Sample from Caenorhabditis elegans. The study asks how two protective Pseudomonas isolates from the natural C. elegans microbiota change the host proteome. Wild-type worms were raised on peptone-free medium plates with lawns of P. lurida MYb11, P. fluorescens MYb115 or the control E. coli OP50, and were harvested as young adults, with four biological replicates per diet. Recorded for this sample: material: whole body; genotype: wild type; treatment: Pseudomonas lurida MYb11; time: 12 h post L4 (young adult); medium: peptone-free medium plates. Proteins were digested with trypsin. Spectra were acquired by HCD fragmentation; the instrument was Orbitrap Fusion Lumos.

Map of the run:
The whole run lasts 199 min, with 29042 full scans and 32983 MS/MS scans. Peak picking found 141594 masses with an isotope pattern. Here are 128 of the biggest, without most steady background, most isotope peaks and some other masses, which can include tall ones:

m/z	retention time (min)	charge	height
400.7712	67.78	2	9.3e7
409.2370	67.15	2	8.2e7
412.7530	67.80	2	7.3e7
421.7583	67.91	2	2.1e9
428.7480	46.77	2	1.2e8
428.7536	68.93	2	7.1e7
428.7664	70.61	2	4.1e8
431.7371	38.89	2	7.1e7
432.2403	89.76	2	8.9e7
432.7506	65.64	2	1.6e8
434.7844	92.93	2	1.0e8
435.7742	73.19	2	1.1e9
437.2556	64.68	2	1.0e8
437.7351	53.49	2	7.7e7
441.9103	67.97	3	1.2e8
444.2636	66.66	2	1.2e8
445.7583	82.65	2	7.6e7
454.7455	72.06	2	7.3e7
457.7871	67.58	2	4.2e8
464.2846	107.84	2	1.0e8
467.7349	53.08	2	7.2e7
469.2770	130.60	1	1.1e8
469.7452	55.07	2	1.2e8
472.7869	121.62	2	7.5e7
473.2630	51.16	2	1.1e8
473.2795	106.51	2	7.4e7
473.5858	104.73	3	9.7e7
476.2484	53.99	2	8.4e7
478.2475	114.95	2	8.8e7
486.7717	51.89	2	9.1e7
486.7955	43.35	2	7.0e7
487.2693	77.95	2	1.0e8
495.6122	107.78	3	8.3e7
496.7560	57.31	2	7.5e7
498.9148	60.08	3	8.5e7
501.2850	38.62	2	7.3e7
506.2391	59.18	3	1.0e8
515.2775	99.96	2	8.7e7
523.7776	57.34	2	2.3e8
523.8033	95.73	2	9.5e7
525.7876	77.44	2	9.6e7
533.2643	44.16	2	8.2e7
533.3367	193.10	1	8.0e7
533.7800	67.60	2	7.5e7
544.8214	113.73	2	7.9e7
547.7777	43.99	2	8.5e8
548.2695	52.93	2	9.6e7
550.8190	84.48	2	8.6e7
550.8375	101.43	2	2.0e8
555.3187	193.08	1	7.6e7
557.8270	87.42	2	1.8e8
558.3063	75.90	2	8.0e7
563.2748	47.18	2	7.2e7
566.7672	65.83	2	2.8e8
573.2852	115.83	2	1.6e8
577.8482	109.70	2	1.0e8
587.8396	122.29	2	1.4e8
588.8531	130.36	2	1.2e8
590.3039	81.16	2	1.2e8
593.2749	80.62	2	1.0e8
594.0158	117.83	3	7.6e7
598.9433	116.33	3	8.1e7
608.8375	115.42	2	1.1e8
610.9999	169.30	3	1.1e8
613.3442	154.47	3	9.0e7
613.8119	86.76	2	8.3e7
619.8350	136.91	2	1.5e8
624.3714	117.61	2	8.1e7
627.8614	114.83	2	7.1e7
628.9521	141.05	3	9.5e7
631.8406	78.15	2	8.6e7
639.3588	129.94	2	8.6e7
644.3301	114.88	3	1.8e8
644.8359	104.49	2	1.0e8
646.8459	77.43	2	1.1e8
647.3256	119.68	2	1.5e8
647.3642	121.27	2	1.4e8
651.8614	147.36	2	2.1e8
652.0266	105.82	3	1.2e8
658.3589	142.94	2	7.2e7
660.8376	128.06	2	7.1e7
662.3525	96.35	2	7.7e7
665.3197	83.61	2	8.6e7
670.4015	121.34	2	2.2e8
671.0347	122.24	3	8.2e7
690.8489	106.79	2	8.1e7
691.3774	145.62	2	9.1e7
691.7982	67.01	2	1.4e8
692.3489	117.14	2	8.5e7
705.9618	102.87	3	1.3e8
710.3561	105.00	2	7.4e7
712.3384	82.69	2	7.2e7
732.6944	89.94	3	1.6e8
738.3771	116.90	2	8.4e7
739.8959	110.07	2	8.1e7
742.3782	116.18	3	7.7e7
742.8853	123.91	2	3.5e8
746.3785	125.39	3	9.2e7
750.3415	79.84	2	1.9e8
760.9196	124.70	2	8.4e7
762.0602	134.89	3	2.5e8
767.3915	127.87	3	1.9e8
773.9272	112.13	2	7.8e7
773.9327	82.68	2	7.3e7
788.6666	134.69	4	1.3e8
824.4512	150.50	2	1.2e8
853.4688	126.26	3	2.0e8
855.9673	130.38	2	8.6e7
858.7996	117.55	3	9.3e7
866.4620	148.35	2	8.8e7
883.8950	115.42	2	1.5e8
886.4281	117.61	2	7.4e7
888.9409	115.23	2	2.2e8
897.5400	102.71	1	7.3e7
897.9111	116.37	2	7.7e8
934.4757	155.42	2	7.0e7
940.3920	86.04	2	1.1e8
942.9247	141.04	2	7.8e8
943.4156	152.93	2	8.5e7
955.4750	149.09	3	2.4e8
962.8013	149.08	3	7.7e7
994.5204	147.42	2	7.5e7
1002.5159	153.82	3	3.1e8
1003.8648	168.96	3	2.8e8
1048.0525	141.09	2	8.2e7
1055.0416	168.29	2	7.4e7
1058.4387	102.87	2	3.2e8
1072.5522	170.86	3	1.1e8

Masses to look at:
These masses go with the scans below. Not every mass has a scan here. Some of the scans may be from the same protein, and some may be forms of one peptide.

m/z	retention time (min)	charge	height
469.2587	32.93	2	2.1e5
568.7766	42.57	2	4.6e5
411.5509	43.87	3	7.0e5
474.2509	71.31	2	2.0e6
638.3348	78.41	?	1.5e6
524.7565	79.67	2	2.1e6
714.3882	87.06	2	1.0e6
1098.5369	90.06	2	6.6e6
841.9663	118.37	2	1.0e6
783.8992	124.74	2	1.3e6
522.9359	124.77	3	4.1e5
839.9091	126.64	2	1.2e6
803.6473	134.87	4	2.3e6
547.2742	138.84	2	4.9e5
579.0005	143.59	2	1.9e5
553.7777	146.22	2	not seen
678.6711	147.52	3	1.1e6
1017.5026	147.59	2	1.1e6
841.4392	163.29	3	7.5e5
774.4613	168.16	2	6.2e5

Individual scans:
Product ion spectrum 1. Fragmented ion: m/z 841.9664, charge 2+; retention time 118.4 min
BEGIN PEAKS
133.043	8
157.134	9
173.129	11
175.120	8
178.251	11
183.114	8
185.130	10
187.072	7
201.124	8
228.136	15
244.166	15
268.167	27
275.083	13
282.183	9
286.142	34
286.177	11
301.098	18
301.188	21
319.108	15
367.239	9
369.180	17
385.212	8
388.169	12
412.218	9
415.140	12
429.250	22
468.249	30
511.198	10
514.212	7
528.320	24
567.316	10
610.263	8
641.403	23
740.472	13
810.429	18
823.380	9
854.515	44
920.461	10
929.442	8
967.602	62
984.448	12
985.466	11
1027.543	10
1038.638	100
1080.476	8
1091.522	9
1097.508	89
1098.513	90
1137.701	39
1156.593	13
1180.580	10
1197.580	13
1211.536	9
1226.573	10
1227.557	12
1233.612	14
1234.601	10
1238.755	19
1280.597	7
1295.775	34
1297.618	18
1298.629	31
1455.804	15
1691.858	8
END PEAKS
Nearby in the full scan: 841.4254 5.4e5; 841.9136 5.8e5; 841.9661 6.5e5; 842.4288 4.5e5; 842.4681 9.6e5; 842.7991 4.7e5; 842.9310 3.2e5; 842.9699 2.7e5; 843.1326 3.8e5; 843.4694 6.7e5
Leading candidate: LNC[Carbamidomethyl]GTVALNVIVQGPK
Confidence in the match: very high
Protein: Insulin-degrading enzyme (CELE_F44E7.4, O16249)
Peaks accounted for:
1038.638: y10
967.602: y9
854.515: y8
1137.701: y11
1295.775: y13
528.320: y5
641.403: y6
429.250: y4
301.188: y3
1238.755: y12
301.098: internal C[Carbamidomethyl]GT-H2O
228.136: b2
244.166: y2
319.108: internal C[Carbamidomethyl]GT
1455.804: y14
740.472: y7
388.169: b3
412.218: y4-NH3
133.043: imm C(cam)

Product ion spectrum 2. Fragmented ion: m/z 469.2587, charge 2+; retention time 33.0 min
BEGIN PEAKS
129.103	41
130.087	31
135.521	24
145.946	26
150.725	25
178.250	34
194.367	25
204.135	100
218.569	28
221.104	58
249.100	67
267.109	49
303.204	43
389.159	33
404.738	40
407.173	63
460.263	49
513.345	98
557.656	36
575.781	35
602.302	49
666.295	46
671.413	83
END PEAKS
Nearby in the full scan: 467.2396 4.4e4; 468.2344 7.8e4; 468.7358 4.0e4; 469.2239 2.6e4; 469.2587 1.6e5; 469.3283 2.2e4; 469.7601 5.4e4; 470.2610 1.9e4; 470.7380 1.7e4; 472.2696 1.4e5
Leading candidate: EHSAPLVGK
Confidence in the match: very high
Protein: Probable protein disulfide-isomerase A4 (C14B9.2, P34329)
Peaks accounted for:
204.135: y2
513.345: y5
671.413: y7
249.100: b2-H2O
407.173: b4-H2O
267.109: b2
303.204: y3
129.103: y1-H2O
404.738: y8++
130.087: y1-NH3

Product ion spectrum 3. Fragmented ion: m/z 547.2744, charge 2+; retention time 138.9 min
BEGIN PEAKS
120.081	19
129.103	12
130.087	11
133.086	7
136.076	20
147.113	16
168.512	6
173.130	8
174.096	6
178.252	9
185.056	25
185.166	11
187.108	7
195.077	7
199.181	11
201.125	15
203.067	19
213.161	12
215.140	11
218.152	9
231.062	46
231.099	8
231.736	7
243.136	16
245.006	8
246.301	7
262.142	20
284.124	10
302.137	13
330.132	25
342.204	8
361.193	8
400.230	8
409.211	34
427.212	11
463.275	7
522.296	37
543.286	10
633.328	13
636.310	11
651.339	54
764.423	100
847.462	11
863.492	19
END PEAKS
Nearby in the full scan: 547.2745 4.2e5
Leading candidate: DDVLELFDK
Confidence in the match: very high
Protein: Insulin-degrading enzyme (CELE_F44E7.4, O16249)
Peaks accounted for:
764.423: y6
651.339: y5
231.062: b2
522.296: y4
409.211: y3
330.132: b3
262.142: y2
863.492: y7
203.067: a2
120.081: imm F
147.113: y1
243.136: internal LE
633.328: y5-H2O
302.137: a3
213.161: internal VL
129.103: y1-H2O
130.087: y1-NH3
185.166: internal VL-CO
215.140: internal LE-CO
342.204: internal VLE

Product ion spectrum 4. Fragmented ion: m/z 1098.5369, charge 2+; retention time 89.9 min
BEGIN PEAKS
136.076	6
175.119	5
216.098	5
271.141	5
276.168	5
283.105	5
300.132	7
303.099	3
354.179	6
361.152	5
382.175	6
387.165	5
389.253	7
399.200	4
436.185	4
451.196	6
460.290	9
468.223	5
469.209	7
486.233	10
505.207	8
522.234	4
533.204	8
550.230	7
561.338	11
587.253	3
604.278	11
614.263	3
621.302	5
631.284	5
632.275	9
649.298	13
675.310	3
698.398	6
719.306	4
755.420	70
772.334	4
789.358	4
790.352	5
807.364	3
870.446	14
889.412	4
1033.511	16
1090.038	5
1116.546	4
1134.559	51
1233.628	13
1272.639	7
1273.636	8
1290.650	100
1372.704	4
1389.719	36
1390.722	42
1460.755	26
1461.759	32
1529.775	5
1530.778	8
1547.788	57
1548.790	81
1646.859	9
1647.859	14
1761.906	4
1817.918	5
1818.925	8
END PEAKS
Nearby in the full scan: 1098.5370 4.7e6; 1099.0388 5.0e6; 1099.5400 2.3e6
Leading candidate: unassigned

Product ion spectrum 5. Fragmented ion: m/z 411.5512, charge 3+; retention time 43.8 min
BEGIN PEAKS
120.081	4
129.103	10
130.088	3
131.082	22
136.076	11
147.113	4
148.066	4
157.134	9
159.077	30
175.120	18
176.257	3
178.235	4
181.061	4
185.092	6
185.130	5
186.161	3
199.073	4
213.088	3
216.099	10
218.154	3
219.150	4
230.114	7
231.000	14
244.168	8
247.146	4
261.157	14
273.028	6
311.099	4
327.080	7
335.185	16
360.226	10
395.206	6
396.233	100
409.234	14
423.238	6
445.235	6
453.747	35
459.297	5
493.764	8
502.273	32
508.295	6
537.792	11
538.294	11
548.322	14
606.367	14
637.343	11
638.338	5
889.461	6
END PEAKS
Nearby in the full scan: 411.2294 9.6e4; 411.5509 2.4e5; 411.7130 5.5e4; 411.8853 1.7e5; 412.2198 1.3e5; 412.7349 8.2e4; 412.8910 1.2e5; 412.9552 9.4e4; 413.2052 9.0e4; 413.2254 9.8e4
Leading candidate: SAAPN[Deamidated]SRPLYR
Confidence in the match: very high
Protein: Insulin-degrading enzyme (CELE_F44E7.4, O16249)
Peaks accounted for:
396.233: y6++
453.747: y7++
502.273: y8++
159.077: b2
131.082: a2
175.120: y1
335.185: y8+++
548.322: y4
538.294: y9++ 13C
537.792: y9++
136.076: imm Y
493.764: y8-NH3++
230.114: b3
889.461: y7-NH3
185.092: internal PN[Deamidated]-CO
445.235: y7-NH3++
213.088: internal PN[Deamidated]

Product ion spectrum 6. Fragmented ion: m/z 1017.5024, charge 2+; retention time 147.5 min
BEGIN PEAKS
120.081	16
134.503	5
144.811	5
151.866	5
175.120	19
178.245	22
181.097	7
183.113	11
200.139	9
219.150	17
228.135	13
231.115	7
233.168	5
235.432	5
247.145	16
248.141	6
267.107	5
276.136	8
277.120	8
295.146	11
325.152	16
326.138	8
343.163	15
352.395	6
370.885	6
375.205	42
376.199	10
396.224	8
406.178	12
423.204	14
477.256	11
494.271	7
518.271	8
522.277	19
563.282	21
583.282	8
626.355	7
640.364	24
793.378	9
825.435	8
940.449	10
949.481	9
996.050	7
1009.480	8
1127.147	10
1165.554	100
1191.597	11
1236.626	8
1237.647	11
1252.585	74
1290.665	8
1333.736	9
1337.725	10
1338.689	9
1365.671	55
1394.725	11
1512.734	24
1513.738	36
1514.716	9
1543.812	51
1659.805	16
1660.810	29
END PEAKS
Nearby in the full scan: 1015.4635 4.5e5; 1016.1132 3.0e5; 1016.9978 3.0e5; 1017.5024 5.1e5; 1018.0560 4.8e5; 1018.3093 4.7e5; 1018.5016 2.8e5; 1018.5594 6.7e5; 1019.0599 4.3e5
Leading candidate: FVQFFLSPQFTESATER
Confidence in the match: very high
Protein: Insulin-degrading enzyme (CELE_F44E7.4, O16249)
Peaks accounted for:
1165.554: y10
1252.585: y11
1365.671: y12
375.205: b3
1513.738: y13 13C
1660.810: y14 13C
1512.734: y13
563.282: y5
522.277: b4
175.120: y1
219.150: a2
1659.805: y14
247.145: b2
120.081: imm F
423.204: internal QFF
228.135: internal VQ
295.146: internal FF
940.449: y8
793.378: y7
949.481: b8-NH3
200.139: internal VQ-CO
276.136: internal QF
583.282: y10++
248.141: internal QF-CO

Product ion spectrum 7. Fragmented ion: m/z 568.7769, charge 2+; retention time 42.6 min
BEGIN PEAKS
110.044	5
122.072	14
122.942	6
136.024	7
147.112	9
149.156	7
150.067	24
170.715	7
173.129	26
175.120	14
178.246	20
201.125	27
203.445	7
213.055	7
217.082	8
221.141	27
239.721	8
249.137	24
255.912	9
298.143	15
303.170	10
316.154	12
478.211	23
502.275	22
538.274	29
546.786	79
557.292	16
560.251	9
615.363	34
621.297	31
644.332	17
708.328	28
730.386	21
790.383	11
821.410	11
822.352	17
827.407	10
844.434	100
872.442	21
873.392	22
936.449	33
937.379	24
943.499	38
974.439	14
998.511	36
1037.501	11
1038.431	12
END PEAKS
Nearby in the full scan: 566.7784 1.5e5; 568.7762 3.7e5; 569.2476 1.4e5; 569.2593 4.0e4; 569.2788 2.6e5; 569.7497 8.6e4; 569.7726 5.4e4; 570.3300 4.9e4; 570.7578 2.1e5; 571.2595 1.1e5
Leading candidate: VTDISPETM[Oxidation]K
Confidence in the match: very high
Protein: Insulin-degrading enzyme (CELE_F44E7.4, O16249)
Peaks accounted for:
936.449: y8
621.297: y5
708.328: y6
201.125: b2
173.129: a2
872.442: y8-CH4SO
644.332: y6-CH4SO
298.143: b3-H2O
316.154: b3
1037.501: y9
821.410: y7
147.112: y1

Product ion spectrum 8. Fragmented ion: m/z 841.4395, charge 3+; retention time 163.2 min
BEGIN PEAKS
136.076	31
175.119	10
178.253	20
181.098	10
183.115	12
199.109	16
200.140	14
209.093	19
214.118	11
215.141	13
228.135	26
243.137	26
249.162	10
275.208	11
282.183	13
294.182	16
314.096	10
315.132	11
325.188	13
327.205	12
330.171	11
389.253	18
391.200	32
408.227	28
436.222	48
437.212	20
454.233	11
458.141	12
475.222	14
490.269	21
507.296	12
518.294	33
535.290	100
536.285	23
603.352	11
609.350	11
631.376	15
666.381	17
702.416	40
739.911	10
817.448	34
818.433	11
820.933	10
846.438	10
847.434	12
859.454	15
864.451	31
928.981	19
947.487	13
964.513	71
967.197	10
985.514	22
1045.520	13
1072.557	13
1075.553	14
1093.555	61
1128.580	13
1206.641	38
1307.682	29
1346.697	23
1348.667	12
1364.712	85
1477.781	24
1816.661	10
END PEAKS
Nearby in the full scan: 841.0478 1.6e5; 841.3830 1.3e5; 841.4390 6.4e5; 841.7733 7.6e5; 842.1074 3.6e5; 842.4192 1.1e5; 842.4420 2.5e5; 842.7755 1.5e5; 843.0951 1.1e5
Leading candidate: EPLNVLESYLGTLEFDAIENKK
Confidence in the match: very high
Protein: Insulin-degrading enzyme (CELE_F44E7.4, O16249)
Peaks accounted for:
535.290: b5-H2O
1364.712: y12
964.513: y8
1093.555: y9
436.222: b4-H2O
702.416: y6
1206.641: y10
817.448: y7
518.294: y4
136.076: imm Y
864.451: y15++
1307.682: y11
243.137: internal LE
228.135: internal LN
1477.781: y13
1346.697: y12-H2O
985.514: y17++
928.981: y16++
209.093: b2-H2O
389.253: y3
666.381: b6
199.109: a2
631.376: y5
1075.553: y9-H2O
200.140: internal LN-CO
325.188: internal PLN
215.141: internal TL
947.487: y8-NH3
1045.520: b9
327.205: internal LNV
214.118: internal NV
454.233: b4
275.208: y2
820.933: y14++

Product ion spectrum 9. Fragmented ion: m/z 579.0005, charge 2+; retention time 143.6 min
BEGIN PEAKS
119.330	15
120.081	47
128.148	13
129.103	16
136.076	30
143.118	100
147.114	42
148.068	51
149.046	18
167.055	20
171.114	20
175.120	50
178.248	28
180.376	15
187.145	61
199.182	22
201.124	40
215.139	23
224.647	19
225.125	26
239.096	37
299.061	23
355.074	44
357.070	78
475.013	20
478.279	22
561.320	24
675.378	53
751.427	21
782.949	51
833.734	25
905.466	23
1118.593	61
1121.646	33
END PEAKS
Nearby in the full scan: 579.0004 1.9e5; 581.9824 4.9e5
Leading candidate: not identified

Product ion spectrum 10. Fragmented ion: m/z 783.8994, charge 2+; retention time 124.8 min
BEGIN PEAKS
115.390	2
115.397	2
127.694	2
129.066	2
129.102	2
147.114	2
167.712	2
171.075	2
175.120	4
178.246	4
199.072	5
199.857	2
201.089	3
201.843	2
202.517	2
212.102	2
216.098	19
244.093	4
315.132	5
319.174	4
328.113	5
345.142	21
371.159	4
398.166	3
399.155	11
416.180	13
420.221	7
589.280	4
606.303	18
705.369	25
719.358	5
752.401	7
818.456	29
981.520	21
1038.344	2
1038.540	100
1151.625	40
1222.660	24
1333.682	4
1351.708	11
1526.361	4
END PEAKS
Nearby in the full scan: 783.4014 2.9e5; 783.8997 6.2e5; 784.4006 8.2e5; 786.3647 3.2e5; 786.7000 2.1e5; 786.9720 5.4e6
Leading candidate: TNEALGYIVWTGSR
Confidence in the match: very high
Protein: Insulin-degrading enzyme (CELE_F44E7.4, O16249)
Peaks accounted for:
1038.540: y9
1151.625: y10
818.456: y7
705.369: y6
1222.660: y11
981.520: y8
345.142: b3
216.098: b2
606.303: y5
416.180: b4
399.155: b4-NH3
1351.708: y12
420.221: y4
328.113: b3-NH3
199.072: b2-NH3
315.132: internal NEA
175.120: y1
319.174: y3
244.093: internal NE
589.280: y5-NH3
398.166: b4-H2O
201.089: internal EA

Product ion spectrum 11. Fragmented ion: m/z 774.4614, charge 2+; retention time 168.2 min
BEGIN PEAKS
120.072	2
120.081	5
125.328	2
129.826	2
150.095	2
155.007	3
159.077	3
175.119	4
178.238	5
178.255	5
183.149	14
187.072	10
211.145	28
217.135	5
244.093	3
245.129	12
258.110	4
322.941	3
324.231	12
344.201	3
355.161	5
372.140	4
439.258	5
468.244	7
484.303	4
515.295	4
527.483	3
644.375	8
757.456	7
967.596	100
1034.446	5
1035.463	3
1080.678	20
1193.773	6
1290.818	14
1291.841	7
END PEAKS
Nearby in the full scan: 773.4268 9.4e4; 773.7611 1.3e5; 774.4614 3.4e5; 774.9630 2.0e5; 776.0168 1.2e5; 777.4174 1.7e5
Leading candidate: DAAPILPIIGLIGER
Confidence in the match: very high
Protein: CDK5RAP3 protein homolog (cdkr-3, Q9U2Y2)
Peaks accounted for:
967.596: y9
211.145: internal PI
1080.678: y10
1290.818: y12
183.149: internal PI-CO
324.231: internal PIL
187.072: b2
644.375: y6
468.244: b5
757.456: y7
1193.773: y11
355.161: b4
484.303: y9++
175.119: y1
258.110: b3
159.077: a2

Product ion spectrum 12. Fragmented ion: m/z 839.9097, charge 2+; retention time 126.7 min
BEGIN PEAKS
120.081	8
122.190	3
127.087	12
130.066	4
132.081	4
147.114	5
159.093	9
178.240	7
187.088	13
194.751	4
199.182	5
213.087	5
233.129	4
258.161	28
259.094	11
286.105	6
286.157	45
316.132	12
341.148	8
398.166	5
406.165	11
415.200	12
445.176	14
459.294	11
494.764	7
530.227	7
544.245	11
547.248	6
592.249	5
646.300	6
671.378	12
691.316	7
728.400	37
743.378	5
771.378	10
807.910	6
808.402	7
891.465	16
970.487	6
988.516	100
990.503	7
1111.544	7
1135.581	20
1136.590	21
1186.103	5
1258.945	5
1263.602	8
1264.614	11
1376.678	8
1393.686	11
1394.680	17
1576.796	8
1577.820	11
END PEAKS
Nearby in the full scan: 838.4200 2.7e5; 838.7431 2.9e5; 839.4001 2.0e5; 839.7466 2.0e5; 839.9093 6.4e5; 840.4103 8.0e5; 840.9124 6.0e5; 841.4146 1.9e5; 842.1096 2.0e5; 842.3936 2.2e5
Leading candidate: VWEEFPYGPDQLAK
Confidence in the match: very high
Protein: Insulin-degrading enzyme (CELE_F44E7.4, O16249)
Peaks accounted for:
988.516: y9
286.157: b2
728.400: y7
258.161: a2
1136.590: y10 13C
1135.581: y10
1394.680: y12 13C
891.465: y8
445.176: internal WEE
316.132: internal WE
415.200: b3
671.378: y6
544.245: b4
406.165: internal EEF
1393.686: y12
459.294: y4
259.094: internal EE
159.093: imm W
120.081: imm F
341.148: internal PDQ
691.316: b5
530.227: internal PYGPD
494.764: y9++
213.087: internal PD
147.114: y1

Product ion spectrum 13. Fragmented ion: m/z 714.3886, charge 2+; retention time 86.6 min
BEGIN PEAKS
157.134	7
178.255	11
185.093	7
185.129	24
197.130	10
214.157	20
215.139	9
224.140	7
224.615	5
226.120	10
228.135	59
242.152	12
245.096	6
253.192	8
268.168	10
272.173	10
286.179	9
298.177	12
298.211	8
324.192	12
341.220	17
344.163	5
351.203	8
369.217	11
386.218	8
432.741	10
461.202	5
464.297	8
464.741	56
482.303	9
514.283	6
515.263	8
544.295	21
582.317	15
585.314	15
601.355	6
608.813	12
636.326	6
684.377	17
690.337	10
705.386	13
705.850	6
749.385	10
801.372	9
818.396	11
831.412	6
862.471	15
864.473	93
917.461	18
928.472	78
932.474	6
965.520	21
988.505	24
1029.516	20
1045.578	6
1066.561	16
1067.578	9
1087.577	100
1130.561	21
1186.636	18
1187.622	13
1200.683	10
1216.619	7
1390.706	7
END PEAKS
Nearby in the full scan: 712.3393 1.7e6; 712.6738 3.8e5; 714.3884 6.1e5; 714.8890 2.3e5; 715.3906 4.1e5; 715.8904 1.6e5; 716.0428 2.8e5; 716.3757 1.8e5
Leading candidate: LALTTPM[Oxidation]VAQNPR
Confidence in the match: very high
Protein: Insulin-degrading enzyme (CELE_F44E7.4, O16249)
Peaks accounted for:
864.473: y8-CH4SO
928.472: y8
464.741: y8++
185.129: b2
1130.561: y10
965.520: y9-CH4SO
1029.516: y9
684.377: y6
585.314: y5
705.386: precursor-H2O++
432.741: y8-CH4SO++
272.173: y2
268.168: internal ALT-H2O
482.303: b5-H2O
286.179: internal ALT
386.218: y3
515.263: y9++
298.211: b3
157.134: a2
831.412: y7
514.283: y4
344.163: internal PM[Oxidation]V

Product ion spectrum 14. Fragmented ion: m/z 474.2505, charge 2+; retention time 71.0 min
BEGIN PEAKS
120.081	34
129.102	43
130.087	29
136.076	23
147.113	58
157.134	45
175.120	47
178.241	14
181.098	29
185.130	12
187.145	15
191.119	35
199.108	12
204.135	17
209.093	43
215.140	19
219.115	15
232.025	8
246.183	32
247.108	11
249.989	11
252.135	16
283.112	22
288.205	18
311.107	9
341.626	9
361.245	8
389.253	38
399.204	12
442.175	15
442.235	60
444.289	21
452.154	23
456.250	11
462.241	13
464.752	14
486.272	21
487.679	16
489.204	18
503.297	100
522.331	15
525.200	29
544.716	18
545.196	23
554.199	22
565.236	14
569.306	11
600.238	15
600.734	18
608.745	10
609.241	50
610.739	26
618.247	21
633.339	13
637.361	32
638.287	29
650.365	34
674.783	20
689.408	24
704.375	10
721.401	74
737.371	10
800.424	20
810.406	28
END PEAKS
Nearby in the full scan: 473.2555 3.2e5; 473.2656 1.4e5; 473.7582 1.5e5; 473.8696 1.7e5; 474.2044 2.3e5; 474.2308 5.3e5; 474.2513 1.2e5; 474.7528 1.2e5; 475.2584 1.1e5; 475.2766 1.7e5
Leading candidate: EPAFNTLR
Confidence in the match: very high
Protein: Insulin-degrading enzyme (CELE_F44E7.4, O16249)
Peaks accounted for:
503.297: y4
721.401: y6
175.120: y1
209.093: b2-H2O
389.253: y3
120.081: imm F
650.365: y5
486.272: y4-NH3
288.205: y2
633.339: y5-NH3
199.108: a2
704.375: y6-NH3

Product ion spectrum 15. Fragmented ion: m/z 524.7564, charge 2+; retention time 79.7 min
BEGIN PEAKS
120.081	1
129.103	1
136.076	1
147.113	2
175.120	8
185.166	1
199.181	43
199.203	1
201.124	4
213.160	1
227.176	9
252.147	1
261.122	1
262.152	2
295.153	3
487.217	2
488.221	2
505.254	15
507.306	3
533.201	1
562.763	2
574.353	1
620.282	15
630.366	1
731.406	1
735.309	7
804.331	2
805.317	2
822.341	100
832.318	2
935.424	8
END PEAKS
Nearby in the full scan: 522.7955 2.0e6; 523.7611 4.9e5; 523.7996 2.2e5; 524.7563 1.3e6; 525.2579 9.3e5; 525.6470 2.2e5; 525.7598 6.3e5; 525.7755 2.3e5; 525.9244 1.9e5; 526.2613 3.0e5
Leading candidate: LISDDGWSR
Confidence in the match: very high
Protein: Insulin-degrading enzyme (CELE_F44E7.4, O16249)
Peaks accounted for:
822.341: y7
199.181: a2
505.254: y4
620.282: y5
227.176: b2
935.424: y8
175.120: y1
735.309: y6
201.124: internal IS
804.331: y7-H2O
805.317: y7-NH3
262.152: y2

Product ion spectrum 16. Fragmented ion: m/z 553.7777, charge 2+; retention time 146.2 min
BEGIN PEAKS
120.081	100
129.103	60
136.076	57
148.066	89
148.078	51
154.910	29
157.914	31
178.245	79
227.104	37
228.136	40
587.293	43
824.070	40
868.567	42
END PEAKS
Leading candidate: FRESLPDDK
Confidence in the match: low
Protein: CCDC93 N-terminal domain-containing protein (C31E10.6, Q93314), if the peptide is right
Peaks accounted for:
120.081: imm F
129.103: y1-H2O
587.293: y5

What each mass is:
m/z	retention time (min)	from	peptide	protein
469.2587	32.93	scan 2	EHSAPLVGK	C14B9.2
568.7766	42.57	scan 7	VTDISPETM[Oxidation]K	Insulin-degrading enzyme (O16249)
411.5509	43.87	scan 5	SAAPN[Deamidated]SRPLYR	Insulin-degrading enzyme (O16249)
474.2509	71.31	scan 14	EPAFNTLR	Insulin-degrading enzyme (O16249)
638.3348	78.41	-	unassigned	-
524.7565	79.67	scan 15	LISDDGWSR	Insulin-degrading enzyme (O16249)
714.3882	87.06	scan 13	LALTTPM[Oxidation]VAQNPR	Insulin-degrading enzyme (O16249)
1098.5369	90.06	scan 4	unassigned	-
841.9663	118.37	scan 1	LNC[Carbamidomethyl]GTVALNVIVQGPK	Insulin-degrading enzyme (O16249)
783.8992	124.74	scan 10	TNEALGYIVWTGSR	Insulin-degrading enzyme (O16249)
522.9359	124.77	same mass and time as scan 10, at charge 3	TNEALGYIVWTGSR	Insulin-degrading enzyme (O16249)
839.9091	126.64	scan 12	VWEEFPYGPDQLAK	Insulin-degrading enzyme (O16249)
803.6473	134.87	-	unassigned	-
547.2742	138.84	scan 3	DDVLELFDK	Insulin-degrading enzyme (O16249)
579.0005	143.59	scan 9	unassigned	-
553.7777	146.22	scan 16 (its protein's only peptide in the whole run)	FRESLPDDK (uncertain)	C31E10.6, if the peptide is right (rests on one peptide)
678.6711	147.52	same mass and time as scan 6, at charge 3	FVQFFLSPQFTESATER	Insulin-degrading enzyme (O16249)
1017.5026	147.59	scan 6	FVQFFLSPQFTESATER	Insulin-degrading enzyme (O16249)
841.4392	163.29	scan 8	EPLNVLESYLGTLEFDAIENKK	Insulin-degrading enzyme (O16249)
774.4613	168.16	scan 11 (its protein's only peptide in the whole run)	DAAPILPIIGLIGER	cdkr-3 (rests on one peptide)

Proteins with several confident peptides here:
- Scans 1, 3, 5, 6, 7, 8, 10, 12, 13, 14 and 15: 11 peptides of Insulin-degrading enzyme (CELE_F44E7.4, O16249). These scans cover residues 186-202, 283-304, 309-322, 525-534, 575-583, 601-613, 792-802, 859-896 and 976-984 of its 1067 residues.